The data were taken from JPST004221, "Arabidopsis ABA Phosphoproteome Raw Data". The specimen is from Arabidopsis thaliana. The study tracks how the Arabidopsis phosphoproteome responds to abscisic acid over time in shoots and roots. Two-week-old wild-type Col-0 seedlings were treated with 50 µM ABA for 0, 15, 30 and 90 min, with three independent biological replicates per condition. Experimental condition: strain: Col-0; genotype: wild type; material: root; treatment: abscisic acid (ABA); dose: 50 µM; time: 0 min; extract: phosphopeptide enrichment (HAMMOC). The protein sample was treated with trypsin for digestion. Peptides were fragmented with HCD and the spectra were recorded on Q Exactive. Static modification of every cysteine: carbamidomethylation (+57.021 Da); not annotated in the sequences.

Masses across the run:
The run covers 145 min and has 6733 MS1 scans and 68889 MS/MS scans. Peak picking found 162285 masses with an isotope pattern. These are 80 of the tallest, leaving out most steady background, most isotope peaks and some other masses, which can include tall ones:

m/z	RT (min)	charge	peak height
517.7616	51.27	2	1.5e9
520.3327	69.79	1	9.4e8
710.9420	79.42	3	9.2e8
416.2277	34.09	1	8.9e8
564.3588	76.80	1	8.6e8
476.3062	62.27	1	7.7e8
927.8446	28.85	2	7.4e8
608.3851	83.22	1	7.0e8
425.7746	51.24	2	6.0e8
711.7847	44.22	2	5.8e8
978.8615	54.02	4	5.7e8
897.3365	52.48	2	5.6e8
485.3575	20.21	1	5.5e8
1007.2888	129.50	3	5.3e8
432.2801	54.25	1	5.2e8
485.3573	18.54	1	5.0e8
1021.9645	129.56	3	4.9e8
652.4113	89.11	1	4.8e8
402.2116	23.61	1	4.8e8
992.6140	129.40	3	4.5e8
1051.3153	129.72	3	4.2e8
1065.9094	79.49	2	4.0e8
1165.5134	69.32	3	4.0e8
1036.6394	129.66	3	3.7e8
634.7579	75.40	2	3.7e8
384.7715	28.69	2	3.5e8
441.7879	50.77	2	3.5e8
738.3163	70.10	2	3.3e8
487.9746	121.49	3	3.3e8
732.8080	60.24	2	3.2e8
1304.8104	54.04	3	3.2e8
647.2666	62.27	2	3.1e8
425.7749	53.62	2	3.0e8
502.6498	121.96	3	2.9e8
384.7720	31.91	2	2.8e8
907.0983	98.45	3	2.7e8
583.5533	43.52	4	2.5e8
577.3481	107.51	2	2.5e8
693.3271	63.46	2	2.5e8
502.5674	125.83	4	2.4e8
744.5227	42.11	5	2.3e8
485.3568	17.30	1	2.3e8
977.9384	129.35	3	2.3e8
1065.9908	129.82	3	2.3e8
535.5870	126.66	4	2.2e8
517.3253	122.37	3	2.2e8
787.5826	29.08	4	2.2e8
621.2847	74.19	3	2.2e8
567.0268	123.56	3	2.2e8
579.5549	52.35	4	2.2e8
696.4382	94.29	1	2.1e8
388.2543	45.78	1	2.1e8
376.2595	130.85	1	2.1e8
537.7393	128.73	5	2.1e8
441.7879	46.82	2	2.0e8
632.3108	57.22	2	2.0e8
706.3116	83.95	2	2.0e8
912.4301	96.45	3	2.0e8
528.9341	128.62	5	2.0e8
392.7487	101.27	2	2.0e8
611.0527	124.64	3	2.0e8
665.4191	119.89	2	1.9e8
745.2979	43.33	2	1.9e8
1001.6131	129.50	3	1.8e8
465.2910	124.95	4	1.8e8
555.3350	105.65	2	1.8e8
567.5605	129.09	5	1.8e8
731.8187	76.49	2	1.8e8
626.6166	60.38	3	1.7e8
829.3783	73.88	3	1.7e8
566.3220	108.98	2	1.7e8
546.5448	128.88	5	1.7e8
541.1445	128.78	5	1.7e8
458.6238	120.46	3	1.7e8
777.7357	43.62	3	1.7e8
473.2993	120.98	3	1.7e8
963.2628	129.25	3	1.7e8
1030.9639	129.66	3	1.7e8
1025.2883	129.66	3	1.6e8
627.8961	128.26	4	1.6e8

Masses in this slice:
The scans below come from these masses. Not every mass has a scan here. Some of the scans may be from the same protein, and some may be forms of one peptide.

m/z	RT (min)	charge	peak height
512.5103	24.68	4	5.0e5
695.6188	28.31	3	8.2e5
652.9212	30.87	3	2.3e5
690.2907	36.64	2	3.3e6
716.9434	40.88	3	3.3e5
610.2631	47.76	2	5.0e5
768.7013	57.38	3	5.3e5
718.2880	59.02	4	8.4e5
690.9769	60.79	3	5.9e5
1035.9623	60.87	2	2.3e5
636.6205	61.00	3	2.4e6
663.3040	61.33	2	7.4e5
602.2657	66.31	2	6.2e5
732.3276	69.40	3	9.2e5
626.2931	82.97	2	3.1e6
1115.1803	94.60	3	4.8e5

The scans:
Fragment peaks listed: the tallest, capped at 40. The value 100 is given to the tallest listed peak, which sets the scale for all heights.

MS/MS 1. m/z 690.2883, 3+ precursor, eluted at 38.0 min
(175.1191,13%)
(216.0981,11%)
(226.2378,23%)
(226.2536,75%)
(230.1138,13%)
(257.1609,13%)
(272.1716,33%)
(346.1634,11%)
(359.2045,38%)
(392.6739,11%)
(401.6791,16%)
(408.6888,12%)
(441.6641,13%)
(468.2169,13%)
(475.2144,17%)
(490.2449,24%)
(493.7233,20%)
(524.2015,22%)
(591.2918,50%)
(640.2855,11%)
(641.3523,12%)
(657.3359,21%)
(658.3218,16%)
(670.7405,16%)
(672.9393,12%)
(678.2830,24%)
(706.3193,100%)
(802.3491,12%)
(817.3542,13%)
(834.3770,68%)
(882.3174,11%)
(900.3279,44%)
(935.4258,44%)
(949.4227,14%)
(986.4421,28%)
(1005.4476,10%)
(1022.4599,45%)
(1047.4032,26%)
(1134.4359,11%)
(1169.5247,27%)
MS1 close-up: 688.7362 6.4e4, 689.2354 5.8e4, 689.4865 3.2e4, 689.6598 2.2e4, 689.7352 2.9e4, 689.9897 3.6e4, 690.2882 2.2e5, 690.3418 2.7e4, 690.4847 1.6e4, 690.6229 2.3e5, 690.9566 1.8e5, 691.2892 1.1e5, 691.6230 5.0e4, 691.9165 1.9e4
Possible sequences:
1) KQS(+79.97)NM(+15.99)SQFSTQDTMSPR | 90%
2) KQSNM(+15.99)S(+79.97)QFSTQDTMSPR | 10%
Peak annotations for the first candidate: [(175.1191, "y1+"), (272.1716, "y2+"), (359.2045, "y3+"), (490.2449, "y4+"), (591.2918, "y5+"), (706.3193, "y6+"), (834.3770, "y7+"), (935.4258, "y8+"), (468.2169, "y8++"), (1022.4599, "y9+"), (1169.5247, "y10+"), (257.1609, "b2+"), (900.3279, "b7+"), (1047.4032, "b8+"), (524.2015, "b8++"), (1134.4359, "b9+"), (817.3542, "y7-NH3+"), (408.6888, "y7-H2O++"), (640.2855, "y11-H2O++"), (802.3491, "b7-H3PO4+"), (882.3174, "b7-H2O+"), (401.6791, "b7-H3PO4++"), (441.6641, "b7-H2O++"), (949.4227, "b8-H3PO4+"), (475.2144, "b8-H3PO4++"), (216.0981, "int SQ"), (230.1138, "int TQ")]

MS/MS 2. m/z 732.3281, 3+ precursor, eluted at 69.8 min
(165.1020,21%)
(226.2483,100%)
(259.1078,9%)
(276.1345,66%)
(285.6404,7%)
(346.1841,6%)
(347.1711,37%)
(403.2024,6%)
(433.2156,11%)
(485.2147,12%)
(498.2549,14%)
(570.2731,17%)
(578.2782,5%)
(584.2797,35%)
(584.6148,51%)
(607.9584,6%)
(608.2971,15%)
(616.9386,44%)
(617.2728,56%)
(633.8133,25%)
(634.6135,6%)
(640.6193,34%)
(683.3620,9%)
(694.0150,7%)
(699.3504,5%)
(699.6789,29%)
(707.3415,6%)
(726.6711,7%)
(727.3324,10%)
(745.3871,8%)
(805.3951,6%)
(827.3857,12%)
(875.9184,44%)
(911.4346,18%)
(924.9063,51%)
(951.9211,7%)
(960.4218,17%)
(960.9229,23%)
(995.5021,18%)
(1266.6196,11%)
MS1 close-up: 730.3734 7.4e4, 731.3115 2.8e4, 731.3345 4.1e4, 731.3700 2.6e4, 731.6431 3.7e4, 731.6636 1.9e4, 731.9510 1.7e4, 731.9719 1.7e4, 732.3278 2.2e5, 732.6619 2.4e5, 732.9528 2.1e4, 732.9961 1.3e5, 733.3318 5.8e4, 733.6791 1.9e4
Possible sequences:
1) FQAPGGGS(+79.97)FPSSPSQIHSGGGR | 90%
Peak annotations: [(346.1841, "y4+"), (433.2156, "y5+"), (570.2731, "y6+"), (285.6404, "y6++"), (683.3620, "y7+"), (995.5021, "y10+"), (498.2549, "y10++"), (1266.6196, "y13+"), (633.8133, "y13++"), (707.3415, "y14++"), (924.9063, "y19++"), (616.9386, "y19+++"), (960.4218, "y20++"), (640.6193, "y20+++"), (276.1345, "b2+"), (347.1711, "b3+"), (827.3857, "y18-H3PO4++"), (875.9184, "y19-H3PO4++"), (911.4346, "y20-H3PO4++"), (259.1078, "b2-NH3+"), (617.2728, "y19+++ M+1"), (960.9229, "y20++ M+1")]

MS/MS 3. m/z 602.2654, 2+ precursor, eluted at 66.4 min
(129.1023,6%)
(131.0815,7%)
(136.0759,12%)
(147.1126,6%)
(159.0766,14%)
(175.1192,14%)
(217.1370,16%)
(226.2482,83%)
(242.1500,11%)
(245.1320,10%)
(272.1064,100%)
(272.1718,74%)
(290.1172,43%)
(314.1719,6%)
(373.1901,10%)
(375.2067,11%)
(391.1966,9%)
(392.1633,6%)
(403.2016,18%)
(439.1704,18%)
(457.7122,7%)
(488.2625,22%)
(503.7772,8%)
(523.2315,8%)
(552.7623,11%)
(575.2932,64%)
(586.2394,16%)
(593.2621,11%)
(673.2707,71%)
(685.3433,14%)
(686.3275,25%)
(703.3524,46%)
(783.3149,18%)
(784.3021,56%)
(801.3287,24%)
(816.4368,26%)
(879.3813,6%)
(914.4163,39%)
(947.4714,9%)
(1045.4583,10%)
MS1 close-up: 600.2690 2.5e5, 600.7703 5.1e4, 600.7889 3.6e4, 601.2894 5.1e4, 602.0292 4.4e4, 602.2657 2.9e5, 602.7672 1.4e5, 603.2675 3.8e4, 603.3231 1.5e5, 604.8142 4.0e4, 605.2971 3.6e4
Possible sequences:
1) GTMLQSFS(+79.97)PR | 99%
Peak annotations: [(175.1192, "y1+"), (272.1718, "y2+"), (439.1704, "y3+"), (586.2394, "y4+"), (673.2707, "y5+"), (801.3287, "y6+"), (914.4163, "y7+"), (457.7122, "y7++"), (1045.4583, "y8+"), (523.2315, "y8++"), (159.0766, "b2+"), (290.1172, "b3+"), (403.2016, "b4+"), (488.2625, "y4-H3PO4+"), (575.2932, "y5-H3PO4+"), (703.3524, "y6-H3PO4+"), (783.3149, "y6-H2O+"), (784.3021, "y6-NH3+"), (392.1633, "y6-H2O++"), (816.4368, "y7-H3PO4+"), (947.4714, "y8-H3PO4+"), (272.1064, "b3-H2O+"), (131.0815, "a2+"), (375.2067, "a4+"), (593.2621, "precursor-H2O++"), (217.1370, "int ML-CO"), (242.1500, "int LQ"), (245.1320, "int ML"), (373.1901, "int MLQ")]

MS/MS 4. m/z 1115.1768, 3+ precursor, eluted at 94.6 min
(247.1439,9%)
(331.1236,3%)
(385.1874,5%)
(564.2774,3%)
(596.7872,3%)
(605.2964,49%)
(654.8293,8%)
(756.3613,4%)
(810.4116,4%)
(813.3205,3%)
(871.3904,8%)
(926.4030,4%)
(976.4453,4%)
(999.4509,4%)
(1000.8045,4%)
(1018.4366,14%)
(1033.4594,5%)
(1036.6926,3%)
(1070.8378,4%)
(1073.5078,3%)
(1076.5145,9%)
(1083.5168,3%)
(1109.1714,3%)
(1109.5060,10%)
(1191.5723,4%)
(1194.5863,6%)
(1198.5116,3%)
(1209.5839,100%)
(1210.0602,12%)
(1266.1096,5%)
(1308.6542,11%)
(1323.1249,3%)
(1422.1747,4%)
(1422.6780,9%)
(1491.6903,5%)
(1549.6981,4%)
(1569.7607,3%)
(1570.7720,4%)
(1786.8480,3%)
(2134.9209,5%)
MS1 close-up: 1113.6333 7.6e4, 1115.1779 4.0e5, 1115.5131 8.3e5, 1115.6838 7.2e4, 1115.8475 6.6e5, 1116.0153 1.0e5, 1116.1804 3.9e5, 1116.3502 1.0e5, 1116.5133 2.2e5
Possible sequences:
1) FVSS(+79.97)PTNLSNATTSASENFVPLQDQEQHSK | 75%
2) FVS(+79.97)SPTNLSNATTSASENFVPLQDQEQHSK | 15%
Peak annotations for the first candidate: [(756.3613, "y6+"), (871.3904, "y7+"), (999.4509, "y8+"), (1209.5839, "y10+"), (605.2964, "y10++"), (1308.6542, "y11+"), (654.8293, "y11++"), (1569.7607, "y13+"), (1073.5078, "y19++"), (1266.1096, "y23++"), (1323.1249, "y24++"), (1422.1747, "y26++"), (247.1439, "b2+"), (813.3205, "b7+"), (926.4030, "b8+"), (1198.5116, "b11+"), (2134.9209, "b20+"), (1191.5723, "y10-H2O+"), (596.7872, "y10-NH3++"), (1109.1714, "precursor-H2O+++"), (1109.5060, "precursor-NH3+++"), (331.1236, "int SEN"), (1422.6780, "y26++ M+1"), (1570.7720, "y13+ M+1")]

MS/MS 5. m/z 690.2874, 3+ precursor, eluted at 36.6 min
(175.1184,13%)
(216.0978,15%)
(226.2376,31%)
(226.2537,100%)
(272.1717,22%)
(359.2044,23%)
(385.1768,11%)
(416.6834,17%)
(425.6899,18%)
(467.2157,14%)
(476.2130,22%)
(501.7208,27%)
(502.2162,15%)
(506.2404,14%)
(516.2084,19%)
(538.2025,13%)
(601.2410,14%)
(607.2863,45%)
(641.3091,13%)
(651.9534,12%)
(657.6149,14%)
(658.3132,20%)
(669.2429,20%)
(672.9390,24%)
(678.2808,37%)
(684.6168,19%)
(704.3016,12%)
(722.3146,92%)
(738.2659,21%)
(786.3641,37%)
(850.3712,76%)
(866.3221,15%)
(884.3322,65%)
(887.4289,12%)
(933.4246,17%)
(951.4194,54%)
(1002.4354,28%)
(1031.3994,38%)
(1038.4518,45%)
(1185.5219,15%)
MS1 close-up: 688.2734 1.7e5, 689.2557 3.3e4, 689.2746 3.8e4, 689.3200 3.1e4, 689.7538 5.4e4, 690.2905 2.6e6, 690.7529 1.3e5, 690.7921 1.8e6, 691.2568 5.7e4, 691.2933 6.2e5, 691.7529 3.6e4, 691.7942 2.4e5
Same precursor as scan 1. A modification may sit on another residue here, which would move the fragments between the two sites. Shared peaks include scan 1's y1+, y2+ and y3+.
Possible sequences:
1) KQS(+79.97)NMSQFSTQDTM(+15.99)SPR | 99%
Peak annotations: [(175.1184, "y1+"), (272.1717, "y2+"), (359.2044, "y3+"), (506.2404, "y4+"), (607.2863, "y5+"), (722.3146, "y6+"), (850.3712, "y7+"), (425.6899, "y7++"), (951.4194, "y8+"), (476.2130, "y8++"), (1038.4518, "y9+"), (1185.5219, "y10+"), (538.2025, "b4+"), (669.2429, "b5+"), (884.3322, "b7+"), (1031.3994, "b8+"), (516.2084, "b8++"), (658.3132, "y6-CH4SO+"), (704.3016, "y6-H2O+"), (416.6834, "y7-H2O++"), (738.2659, "b6-H2O+"), (866.3221, "b7-H2O+"), (933.4246, "b8-H3PO4+"), (467.2157, "b8-H3PO4++"), (601.2410, "b10-H2O++"), (684.6168, "precursor-NH3+++"), (216.0978, "int SQ")]

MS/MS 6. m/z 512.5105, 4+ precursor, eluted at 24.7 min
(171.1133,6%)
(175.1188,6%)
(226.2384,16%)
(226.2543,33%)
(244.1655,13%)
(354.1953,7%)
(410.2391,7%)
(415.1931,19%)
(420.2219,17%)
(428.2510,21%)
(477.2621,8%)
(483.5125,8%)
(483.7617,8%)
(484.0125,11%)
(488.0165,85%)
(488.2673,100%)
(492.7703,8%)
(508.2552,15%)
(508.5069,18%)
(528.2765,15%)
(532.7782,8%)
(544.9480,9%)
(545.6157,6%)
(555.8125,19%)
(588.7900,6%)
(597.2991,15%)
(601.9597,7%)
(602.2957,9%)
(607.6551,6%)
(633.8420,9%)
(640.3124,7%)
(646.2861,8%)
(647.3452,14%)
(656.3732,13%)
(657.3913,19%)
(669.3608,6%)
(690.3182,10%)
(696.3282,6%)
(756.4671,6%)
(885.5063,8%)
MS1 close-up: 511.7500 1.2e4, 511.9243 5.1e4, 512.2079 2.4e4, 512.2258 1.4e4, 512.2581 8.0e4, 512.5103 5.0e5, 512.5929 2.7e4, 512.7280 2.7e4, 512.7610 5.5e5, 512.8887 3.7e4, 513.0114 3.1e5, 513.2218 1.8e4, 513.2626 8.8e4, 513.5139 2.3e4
Possible sequences:
1) REEIKS(+79.97)NPQEVTKPSPK | 99%
Peak annotations: [(244.1655, "y2+"), (428.2510, "y4+"), (657.3913, "y6+"), (756.4671, "y7+"), (885.5063, "y8+"), (555.8125, "y10++"), (696.3282, "y12++"), (544.9480, "y14+++"), (415.1931, "b3+"), (528.2765, "b4+"), (656.3732, "b5+"), (646.2861, "b10++"), (601.9597, "b15+++"), (410.2391, "y4-H2O+"), (647.3452, "y12-H3PO4++"), (420.2219, "b7-H3PO4++"), (532.7782, "b9-H3PO4++"), (597.2991, "b10-H3PO4++"), (488.0165, "precursor-H3PO4++++"), (508.2552, "precursor-NH3++++"), (488.2673, "precursor-H3PO4++++ M+1"), (508.5069, "precursor-NH3++++ M+1"), (602.2957, "b15+++ M+1")]

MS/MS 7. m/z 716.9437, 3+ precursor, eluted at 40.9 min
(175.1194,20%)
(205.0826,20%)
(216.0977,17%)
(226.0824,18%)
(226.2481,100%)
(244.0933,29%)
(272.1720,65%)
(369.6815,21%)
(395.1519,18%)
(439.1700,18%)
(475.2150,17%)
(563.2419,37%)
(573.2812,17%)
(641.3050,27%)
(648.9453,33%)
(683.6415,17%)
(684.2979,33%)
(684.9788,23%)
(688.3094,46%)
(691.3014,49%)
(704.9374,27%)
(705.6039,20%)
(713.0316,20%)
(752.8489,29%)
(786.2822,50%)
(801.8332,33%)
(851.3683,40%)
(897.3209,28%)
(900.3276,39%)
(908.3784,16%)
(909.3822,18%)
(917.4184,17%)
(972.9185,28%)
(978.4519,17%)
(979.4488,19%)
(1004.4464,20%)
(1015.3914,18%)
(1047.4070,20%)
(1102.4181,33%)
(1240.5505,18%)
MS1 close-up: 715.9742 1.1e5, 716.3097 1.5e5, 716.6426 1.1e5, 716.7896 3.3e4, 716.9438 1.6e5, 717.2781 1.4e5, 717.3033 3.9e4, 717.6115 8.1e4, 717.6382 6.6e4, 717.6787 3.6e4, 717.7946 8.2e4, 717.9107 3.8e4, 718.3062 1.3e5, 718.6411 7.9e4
Relative to scan 1, the neutral mass is about 79.97 Da heavier. Shared peaks include scan 1's b7+, b8+, y1+ and y2+. Shifted by that mass: that scan's y3+ to 439.1700, y6+ to 786.2822, y8+ to 1015.3914, y9+ to 1102.4181.
Possible sequences:
1) KQS(+79.97)NM(+15.99)SQFSTQDTMS(+79.97)PR | 55%
2) KQSNM(+15.99)S(+79.97)QFSTQDTMS(+79.97)PR | 45%
Peak annotations for the first candidate: [(175.1194, "y1+"), (272.1720, "y2+"), (439.1700, "y3+"), (786.2822, "y6+"), (1015.3914, "y8+"), (1102.4181, "y9+"), (900.3276, "b7+"), (1047.4070, "b8+"), (573.2812, "y5-H3PO4+"), (688.3094, "y6-H3PO4+"), (897.3209, "y7-NH3+"), (917.4184, "y8-H3PO4+"), (1004.4464, "y9-H3PO4+"), (475.2150, "b8-H3PO4++")]

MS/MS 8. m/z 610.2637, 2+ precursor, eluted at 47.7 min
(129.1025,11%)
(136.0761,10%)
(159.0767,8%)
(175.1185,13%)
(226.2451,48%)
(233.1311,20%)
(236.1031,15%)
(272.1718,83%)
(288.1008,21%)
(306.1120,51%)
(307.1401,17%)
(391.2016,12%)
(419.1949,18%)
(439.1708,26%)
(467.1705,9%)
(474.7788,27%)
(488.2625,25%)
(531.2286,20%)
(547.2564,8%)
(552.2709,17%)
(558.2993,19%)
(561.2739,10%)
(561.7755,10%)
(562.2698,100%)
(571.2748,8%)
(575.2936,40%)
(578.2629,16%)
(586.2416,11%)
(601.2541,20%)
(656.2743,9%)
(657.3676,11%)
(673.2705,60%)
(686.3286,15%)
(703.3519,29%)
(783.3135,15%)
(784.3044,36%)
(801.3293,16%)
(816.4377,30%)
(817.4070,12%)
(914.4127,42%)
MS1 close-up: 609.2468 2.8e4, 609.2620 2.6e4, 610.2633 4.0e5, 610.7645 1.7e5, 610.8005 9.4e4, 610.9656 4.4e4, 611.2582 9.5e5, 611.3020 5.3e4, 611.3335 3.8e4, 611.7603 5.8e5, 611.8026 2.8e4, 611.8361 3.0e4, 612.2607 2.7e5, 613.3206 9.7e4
Relative to scan 3, the neutral mass is about 16.00 Da heavier. Recurring here: scan 3's b2+, y1+, y2+, y3+, y4+, y5+, y6+ and y7+. Shifted by that mass, divided by the ion's charge: scan 3's b3+ to 306.1120, b4+ to 419.1949, y8++ to 531.2286.
Possible sequences:
1) GTM(+15.99)LQSFS(+79.97)PR | 99%
Peak annotations: [(175.1185, "y1+"), (272.1718, "y2+"), (439.1708, "y3+"), (586.2416, "y4+"), (673.2705, "y5+"), (801.3293, "y6+"), (914.4127, "y7+"), (531.2286, "y8++"), (159.0767, "b2+"), (306.1120, "b3+"), (419.1949, "b4+"), (547.2564, "b5+"), (488.2625, "y4-H3PO4+"), (575.2936, "y5-H3PO4+"), (703.3519, "y6-H3PO4+"), (783.3135, "y6-H2O+"), (784.3044, "y6-NH3+"), (816.4377, "y7-H3PO4+"), (288.1008, "b3-H2O+"), (391.2016, "a4+"), (561.2739, "precursor-H3PO4++"), (578.2629, "precursor-CH4SO++"), (601.2541, "precursor-H2O++"), (561.7755, "precursor-H3PO4++ M+1")]

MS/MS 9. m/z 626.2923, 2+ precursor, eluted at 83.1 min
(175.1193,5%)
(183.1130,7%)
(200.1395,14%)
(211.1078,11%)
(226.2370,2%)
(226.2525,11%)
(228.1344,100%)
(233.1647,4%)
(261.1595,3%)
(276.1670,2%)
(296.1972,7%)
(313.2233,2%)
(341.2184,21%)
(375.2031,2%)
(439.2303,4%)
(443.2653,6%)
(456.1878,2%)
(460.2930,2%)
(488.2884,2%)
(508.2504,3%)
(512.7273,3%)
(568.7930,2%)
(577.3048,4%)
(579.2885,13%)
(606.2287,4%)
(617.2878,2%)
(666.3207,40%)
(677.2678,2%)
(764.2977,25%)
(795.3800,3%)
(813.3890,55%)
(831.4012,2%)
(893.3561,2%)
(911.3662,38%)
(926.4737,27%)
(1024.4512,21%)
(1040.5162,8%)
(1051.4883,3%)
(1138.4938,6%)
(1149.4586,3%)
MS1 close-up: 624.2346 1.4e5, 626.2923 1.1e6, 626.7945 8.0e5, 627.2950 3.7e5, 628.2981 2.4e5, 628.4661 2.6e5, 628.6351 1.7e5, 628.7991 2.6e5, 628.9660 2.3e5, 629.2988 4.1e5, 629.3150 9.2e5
Possible sequences:
1) INIFSAS(+79.97)YTR | 99%
Peak annotations: [(175.1193, "y1+"), (276.1670, "y2+"), (439.2303, "y3+"), (606.2287, "y4+"), (677.2678, "y5+"), (764.2977, "y6+"), (911.3662, "y7+"), (456.1878, "y7++"), (1024.4512, "y8+"), (512.7273, "y8++"), (1138.4938, "y9+"), (228.1344, "b2+"), (341.2184, "b3+"), (488.2884, "b4+"), (508.2504, "y4-H3PO4+"), (579.2885, "y5-H3PO4+"), (666.3207, "y6-H3PO4+"), (813.3890, "y7-H3PO4+"), (893.3561, "y7-H2O+"), (926.4737, "y8-H3PO4+"), (1040.5162, "y9-H3PO4+"), (211.1078, "b2-NH3+"), (200.1395, "a2+"), (313.2233, "a3+"), (460.2930, "a4+"), (577.3048, "precursor-H3PO4++"), (617.2878, "precursor-H2O++"), (233.1647, "int IF-CO"), (261.1595, "int IF"), (375.2031, "int NIF")]

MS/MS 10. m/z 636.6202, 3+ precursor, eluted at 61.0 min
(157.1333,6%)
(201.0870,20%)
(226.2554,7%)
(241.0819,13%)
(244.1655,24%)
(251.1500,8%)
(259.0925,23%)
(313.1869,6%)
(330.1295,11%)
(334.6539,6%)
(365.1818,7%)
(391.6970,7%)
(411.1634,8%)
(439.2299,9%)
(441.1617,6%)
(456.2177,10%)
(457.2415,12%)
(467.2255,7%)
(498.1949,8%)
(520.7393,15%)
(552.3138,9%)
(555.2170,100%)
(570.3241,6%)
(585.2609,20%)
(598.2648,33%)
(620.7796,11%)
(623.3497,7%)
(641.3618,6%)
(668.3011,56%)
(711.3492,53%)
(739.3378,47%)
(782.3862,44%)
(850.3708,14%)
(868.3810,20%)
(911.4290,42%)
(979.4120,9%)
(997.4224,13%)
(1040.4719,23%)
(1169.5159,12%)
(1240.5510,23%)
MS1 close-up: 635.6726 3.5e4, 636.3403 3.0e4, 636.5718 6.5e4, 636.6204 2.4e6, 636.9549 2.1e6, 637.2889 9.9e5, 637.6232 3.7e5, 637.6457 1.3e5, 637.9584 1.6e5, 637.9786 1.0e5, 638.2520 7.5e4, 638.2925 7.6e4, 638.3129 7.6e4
Possible sequences:
1) LHSEMIAEEEAIGSS(+79.97)PK | 98%
Peak annotations: [(244.1655, "y2+"), (411.1634, "y3+"), (498.1949, "y4+"), (555.2170, "y5+"), (668.3011, "y6+"), (334.6539, "y6++"), (739.3378, "y7+"), (868.3810, "y8+"), (997.4224, "y9+"), (251.1500, "b2+"), (467.2255, "b4+"), (598.2648, "b5+"), (711.3492, "b6+"), (782.3862, "b7+"), (391.6970, "b7++"), (911.4290, "b8+"), (456.2177, "b8++"), (1040.4719, "b9+"), (520.7393, "b9++"), (1169.5159, "b10+"), (585.2609, "b10++"), (1240.5510, "b11+"), (620.7796, "b11++"), (313.1869, "y3-H3PO4+"), (457.2415, "y5-H3PO4+"), (570.3241, "y6-H3PO4+"), (641.3618, "y7-H3PO4+"), (850.3708, "y8-H2O+"), (979.4120, "y9-H2O+"), (439.2299, "a4+"), (201.0870, "int AE"), (241.0819, "int EE-H2O"), (259.0925, "int EE"), (330.1295, "int AEE")]

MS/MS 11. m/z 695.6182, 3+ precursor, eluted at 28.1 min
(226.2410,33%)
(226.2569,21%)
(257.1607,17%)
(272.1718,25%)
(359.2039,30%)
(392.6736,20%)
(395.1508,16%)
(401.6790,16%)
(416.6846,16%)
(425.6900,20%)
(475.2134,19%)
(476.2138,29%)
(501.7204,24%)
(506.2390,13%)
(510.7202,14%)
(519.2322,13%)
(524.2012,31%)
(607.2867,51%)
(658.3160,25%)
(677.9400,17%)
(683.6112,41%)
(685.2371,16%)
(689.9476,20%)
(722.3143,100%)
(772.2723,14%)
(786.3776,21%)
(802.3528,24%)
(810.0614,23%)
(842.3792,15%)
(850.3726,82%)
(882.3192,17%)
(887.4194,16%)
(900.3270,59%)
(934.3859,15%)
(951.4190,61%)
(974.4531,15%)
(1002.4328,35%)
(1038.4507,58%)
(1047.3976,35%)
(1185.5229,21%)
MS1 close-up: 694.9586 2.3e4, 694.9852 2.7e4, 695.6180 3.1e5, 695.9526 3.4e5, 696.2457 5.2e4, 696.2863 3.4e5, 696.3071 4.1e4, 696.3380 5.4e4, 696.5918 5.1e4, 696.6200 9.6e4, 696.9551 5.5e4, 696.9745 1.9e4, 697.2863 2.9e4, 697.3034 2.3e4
Compared with scan 1, the neutral mass is about 15.99 Da heavier. Recurring here: that scan's b2+, b7+, b8+, b8++, y2+ and y3+. Shifted by that mass: scan 1's y4+ to 506.2390, y5+ to 607.2867, y6+ to 722.3143, y7+ to 850.3726, y8+ to 951.4190.
Possible sequences:
1) KQS(+79.97)NM(+15.99)SQFSTQDTM(+15.99)SPR | 98%
Peak annotations: [(272.1718, "y2+"), (359.2039, "y3+"), (506.2390, "y4+"), (607.2867, "y5+"), (722.3143, "y6+"), (850.3726, "y7+"), (425.6900, "y7++"), (951.4190, "y8+"), (476.2138, "y8++"), (1038.4507, "y9+"), (1185.5229, "y10+"), (257.1607, "b2+"), (685.2371, "b5+"), (772.2723, "b6+"), (900.3270, "b7+"), (1047.3976, "b8+"), (524.2012, "b8++"), (658.3160, "y6-CH4SO+"), (786.3776, "y7-CH4SO+"), (416.6846, "y7-H2O++"), (887.4194, "y8-CH4SO+"), (934.3859, "y8-NH3+"), (974.4531, "y9-CH4SO+"), (510.7202, "y9-H2O++"), (802.3528, "b7-H3PO4+"), (882.3192, "b7-H2O+"), (401.6790, "b7-H3PO4++"), (475.2134, "b8-H3PO4++"), (689.9476, "precursor-NH3+++")]

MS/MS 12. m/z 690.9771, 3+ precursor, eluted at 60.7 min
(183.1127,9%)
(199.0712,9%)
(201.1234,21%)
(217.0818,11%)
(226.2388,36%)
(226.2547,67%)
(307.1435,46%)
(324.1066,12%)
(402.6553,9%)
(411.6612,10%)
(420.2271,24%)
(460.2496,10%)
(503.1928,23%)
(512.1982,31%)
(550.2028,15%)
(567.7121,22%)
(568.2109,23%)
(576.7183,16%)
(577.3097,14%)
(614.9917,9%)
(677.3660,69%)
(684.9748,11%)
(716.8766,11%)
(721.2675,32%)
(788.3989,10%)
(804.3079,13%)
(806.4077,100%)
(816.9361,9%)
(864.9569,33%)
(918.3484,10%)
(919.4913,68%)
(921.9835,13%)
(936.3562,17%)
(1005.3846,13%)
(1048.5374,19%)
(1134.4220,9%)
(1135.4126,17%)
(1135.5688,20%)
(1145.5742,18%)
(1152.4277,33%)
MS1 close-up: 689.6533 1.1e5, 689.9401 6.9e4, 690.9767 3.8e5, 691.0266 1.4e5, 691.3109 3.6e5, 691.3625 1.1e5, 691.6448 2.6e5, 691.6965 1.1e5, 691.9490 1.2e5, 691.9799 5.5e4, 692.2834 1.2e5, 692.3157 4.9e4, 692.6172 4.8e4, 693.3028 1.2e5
Possible sequences:
1) RS(+79.97)PEGNTNSEIEGSLLCK | 99%
Peak annotations: [(307.1435, "y2+"), (420.2271, "y3+"), (677.3660, "y6+"), (806.4077, "y7+"), (919.4913, "y8+"), (460.2496, "y8++"), (1048.5374, "y9+"), (1135.5688, "y10+"), (324.1066, "b2+"), (550.2028, "b4+"), (721.2675, "b6+"), (411.6612, "b7++"), (936.3562, "b8+"), (512.1982, "b9++"), (1152.4277, "b10+"), (576.7183, "b10++"), (788.3989, "y7-H2O+"), (804.3079, "b7-H2O+"), (402.6553, "b7-H2O++"), (918.3484, "b8-H2O+"), (1005.3846, "b9-H2O+"), (503.1928, "b9-H2O++"), (1134.4220, "b10-H2O+"), (1135.4126, "b10-NH3+"), (567.7121, "b10-H2O++"), (568.2109, "b10-NH3++"), (684.9748, "precursor-H2O+++"), (183.1127, "int SL-H2O"), (199.0712, "int SE-H2O"), (201.1234, "int SL"), (217.0818, "int SE")]

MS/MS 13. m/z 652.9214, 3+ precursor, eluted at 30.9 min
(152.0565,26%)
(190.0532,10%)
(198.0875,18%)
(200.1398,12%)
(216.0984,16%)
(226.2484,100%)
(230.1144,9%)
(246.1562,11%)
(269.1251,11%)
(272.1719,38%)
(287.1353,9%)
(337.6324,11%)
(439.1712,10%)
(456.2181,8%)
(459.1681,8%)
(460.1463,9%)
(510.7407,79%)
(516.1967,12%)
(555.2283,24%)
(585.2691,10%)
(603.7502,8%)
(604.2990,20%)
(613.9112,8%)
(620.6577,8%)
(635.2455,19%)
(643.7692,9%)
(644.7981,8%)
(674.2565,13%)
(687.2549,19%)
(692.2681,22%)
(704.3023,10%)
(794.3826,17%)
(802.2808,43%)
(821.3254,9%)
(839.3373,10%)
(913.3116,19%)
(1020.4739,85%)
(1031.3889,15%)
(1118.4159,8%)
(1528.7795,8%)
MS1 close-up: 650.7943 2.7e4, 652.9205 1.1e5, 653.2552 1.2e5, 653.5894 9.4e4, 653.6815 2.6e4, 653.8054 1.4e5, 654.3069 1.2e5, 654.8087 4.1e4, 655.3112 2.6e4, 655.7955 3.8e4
Possible sequences:
1) QSNM(+15.99)SQFSTQDTM(+15.99)S(+79.97)PR | 99%
Peak annotations: [(272.1719, "y2+"), (439.1712, "y3+"), (687.2549, "y5+"), (802.2808, "y6+"), (1031.3889, "y8+"), (516.1967, "y8++"), (1118.4159, "y9+"), (216.0984, "b2+"), (692.2681, "b6+"), (839.3373, "b7+"), (704.3023, "y6-H3PO4+"), (913.3116, "y7-NH3+"), (198.0875, "b2-H2O+"), (459.1681, "b4-H2O+"), (460.1463, "b4-NH3+"), (674.2565, "b6-H2O+"), (821.3254, "b7-H2O+")]

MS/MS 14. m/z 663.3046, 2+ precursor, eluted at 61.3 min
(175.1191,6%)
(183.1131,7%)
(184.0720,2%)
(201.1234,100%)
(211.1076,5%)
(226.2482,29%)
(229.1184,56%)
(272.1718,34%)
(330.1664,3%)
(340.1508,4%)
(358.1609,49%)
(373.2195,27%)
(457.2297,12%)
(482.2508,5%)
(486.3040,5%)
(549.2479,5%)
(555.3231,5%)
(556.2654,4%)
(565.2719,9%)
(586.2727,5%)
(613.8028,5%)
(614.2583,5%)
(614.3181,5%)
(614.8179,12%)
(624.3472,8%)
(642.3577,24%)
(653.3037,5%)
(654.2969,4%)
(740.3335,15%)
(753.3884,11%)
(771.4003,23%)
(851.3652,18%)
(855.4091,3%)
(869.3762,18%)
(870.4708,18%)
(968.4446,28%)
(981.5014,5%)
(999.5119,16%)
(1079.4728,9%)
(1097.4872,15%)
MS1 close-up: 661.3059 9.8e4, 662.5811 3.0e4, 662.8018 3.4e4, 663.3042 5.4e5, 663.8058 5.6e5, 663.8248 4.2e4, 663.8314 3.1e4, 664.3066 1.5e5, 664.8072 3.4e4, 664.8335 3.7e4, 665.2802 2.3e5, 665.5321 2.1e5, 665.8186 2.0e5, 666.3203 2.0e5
Possible sequences:
1) DIEVESS(+79.97)ITPR | 98%
Peak annotations: [(175.1191, "y1+"), (272.1718, "y2+"), (373.2195, "y3+"), (486.3040, "y4+"), (653.3037, "y5+"), (740.3335, "y6+"), (869.3762, "y7+"), (968.4446, "y8+"), (1097.4872, "y9+"), (549.2479, "y9++"), (229.1184, "b2+"), (358.1609, "b3+"), (457.2297, "b4+"), (586.2727, "b5+"), (555.3231, "y5-H3PO4+"), (642.3577, "y6-H3PO4+"), (771.4003, "y7-H3PO4+"), (851.3652, "y7-H2O+"), (870.4708, "y8-H3PO4+"), (999.5119, "y9-H3PO4+"), (1079.4728, "y9-H2O+"), (211.1076, "b2-H2O+"), (340.1508, "b3-H2O+"), (855.4091, "b8-H3PO4+"), (201.1234, "a2+"), (330.1664, "a3+"), (614.3181, "precursor-H3PO4++"), (654.2969, "precursor-H2O++")]

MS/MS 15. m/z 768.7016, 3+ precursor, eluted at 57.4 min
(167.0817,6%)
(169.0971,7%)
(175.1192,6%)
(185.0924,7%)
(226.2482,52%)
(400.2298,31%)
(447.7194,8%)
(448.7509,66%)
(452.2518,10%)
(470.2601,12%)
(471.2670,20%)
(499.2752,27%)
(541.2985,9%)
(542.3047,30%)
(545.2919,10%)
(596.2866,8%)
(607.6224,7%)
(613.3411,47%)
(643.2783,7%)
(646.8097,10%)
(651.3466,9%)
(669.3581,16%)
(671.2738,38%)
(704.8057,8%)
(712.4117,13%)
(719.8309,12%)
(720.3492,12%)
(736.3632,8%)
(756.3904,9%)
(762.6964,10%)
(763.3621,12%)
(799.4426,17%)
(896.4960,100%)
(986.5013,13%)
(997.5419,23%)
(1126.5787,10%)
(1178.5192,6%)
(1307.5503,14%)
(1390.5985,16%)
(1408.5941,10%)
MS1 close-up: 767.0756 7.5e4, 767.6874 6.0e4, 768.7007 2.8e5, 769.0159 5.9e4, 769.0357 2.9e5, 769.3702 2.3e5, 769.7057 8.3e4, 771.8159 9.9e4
Possible sequences:
1) PATTVAGASSS(+79.97)PAETPSVAAAPQR | 85%
2) PATTVAGASS(+79.97)SPAETPSVAAAPQR | 15%
Peak annotations for the first candidate: [(175.1192, "y1+"), (400.2298, "y3+"), (471.2670, "y4+"), (542.3047, "y5+"), (613.3411, "y6+"), (712.4117, "y7+"), (799.4426, "y8+"), (896.4960, "y9+"), (448.7509, "y9++"), (997.5419, "y10+"), (499.2752, "y10++"), (1126.5787, "y11+"), (169.0971, "b2+"), (470.2601, "b5+"), (541.2985, "b6+"), (669.3581, "b8+"), (756.3904, "b9+"), (1178.5192, "b13+"), (1307.5503, "b14+"), (1408.5941, "b15+"), (452.2518, "b5-H2O+"), (651.3466, "b8-H2O+"), (1390.5985, "b15-H2O+"), (762.6964, "precursor-H2O+++"), (167.0817, "int PS-H2O"), (185.0924, "int PS")]

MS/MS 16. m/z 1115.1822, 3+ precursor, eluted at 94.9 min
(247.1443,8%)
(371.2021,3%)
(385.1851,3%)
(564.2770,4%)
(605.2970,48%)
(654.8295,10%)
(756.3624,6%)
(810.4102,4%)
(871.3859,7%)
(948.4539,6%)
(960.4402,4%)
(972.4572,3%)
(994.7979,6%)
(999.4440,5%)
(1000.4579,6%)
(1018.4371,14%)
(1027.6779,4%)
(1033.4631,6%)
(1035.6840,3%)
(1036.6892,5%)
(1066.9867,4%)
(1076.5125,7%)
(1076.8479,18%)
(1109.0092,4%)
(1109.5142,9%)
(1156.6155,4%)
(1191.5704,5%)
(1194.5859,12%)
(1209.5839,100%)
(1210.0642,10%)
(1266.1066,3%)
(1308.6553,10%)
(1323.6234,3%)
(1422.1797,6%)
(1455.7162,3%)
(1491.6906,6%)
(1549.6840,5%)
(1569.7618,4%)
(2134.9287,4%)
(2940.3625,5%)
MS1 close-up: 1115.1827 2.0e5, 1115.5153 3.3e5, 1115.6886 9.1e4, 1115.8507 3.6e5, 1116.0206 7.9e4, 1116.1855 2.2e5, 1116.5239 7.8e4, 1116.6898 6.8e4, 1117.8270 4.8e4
Possible sequences:
1) FVSS(+79.97)PTNLSNATTSASENFVPLQDQEQHSK | 70%
2) FVS(+79.97)SPTNLSNATTSASENFVPLQDQEQHSK | 15%
Peak annotations for the first candidate: [(371.2021, "y3+"), (756.3624, "y6+"), (871.3859, "y7+"), (999.4440, "y8+"), (1209.5839, "y10+"), (605.2970, "y10++"), (1308.6553, "y11+"), (654.8295, "y11++"), (1455.7162, "y12+"), (1569.7618, "y13+"), (972.4572, "y17++"), (1109.0092, "y20++"), (1266.1066, "y23++"), (1422.1797, "y26++"), (247.1443, "b2+"), (2134.9287, "b20+"), (1191.5704, "y10-H2O+"), (1109.5142, "precursor-NH3+++")]

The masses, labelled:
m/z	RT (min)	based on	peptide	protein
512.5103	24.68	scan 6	REEIKS(+79.97)NPQEVTKPSPK	SH3P1
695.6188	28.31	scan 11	KQS(+79.97)NM(+15.99)SQFSTQDTM(+15.99)SPR	ALA4
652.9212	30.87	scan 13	QSNM(+15.99)SQFSTQDTM(+15.99)S(+79.97)PR	ALA4
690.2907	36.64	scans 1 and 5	KQS(+79.97)NMSQFSTQDTM(+15.99)SPR	ALA4
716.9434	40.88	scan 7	KQS(+79.97)NM(+15.99)SQFSTQDTMS(+79.97)PR (site uncertain)	ALA4
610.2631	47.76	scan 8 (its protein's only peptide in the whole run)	GTM(+15.99)LQSFS(+79.97)PR	MORC6 (rests on one peptide)
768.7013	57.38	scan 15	PATTVAGASSS(+79.97)PAETPSVAAAPQR (site uncertain)	FH7
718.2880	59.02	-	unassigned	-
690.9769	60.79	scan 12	RS(+79.97)PEGNTNSEIEGSLLCK	Knl1 C-terminal RWD domain-containing protein (F4IV62)
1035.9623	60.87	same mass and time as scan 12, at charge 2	RS(+79.97)PEGNTNSEIEGSLLCK	Knl1 C-terminal RWD domain-containing protein (F4IV62)
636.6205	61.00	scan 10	LHSEMIAEEEAIGSS(+79.97)PK	SH3P1
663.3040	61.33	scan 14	DIEVESS(+79.97)ITPR	ALA4
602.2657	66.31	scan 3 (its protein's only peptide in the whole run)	GTMLQSFS(+79.97)PR	MORC6 (rests on one peptide)
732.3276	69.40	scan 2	FQAPGGGS(+79.97)FPSSPSQIHSGGGR	FH7
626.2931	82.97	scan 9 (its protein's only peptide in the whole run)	INIFSAS(+79.97)YTR	hypothetical protein (A0A7G2E8K6) (rests on one peptide)
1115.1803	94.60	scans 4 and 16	FVSS(+79.97)PTNLSNATTSASENFVPLQDQEQHSK (site uncertain)	Knl1 C-terminal RWD domain-containing protein (F4IV62)

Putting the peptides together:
- Scans 1, 5, 7, 11, 13 and 14: 3 peptides of Probable phospholipid-transporting ATPase 4 (ALA4, Q9LNQ4). These scans cover residues 485-495 and 1198-1214 of its 1216 residues.
- Scans 2 and 15: 2 peptides of Formin-like protein 7 (FH7, Q9XIE0). These scans cover residues 220-241 and 877-900 of its 929 residues.
- Scans 4, 12 and 16: 2 peptides of Knl1 C-terminal RWD domain-containing protein (At2g04235, F4IV62). These scans cover residues 599-616 and 630-659 of its 1253 residues.
- Scans 6 and 10: 2 peptides of SH3 domain-containing protein 1 (SH3P1, Q9C865). These scans cover residues 250-266 and 304-320 of its 439 residues.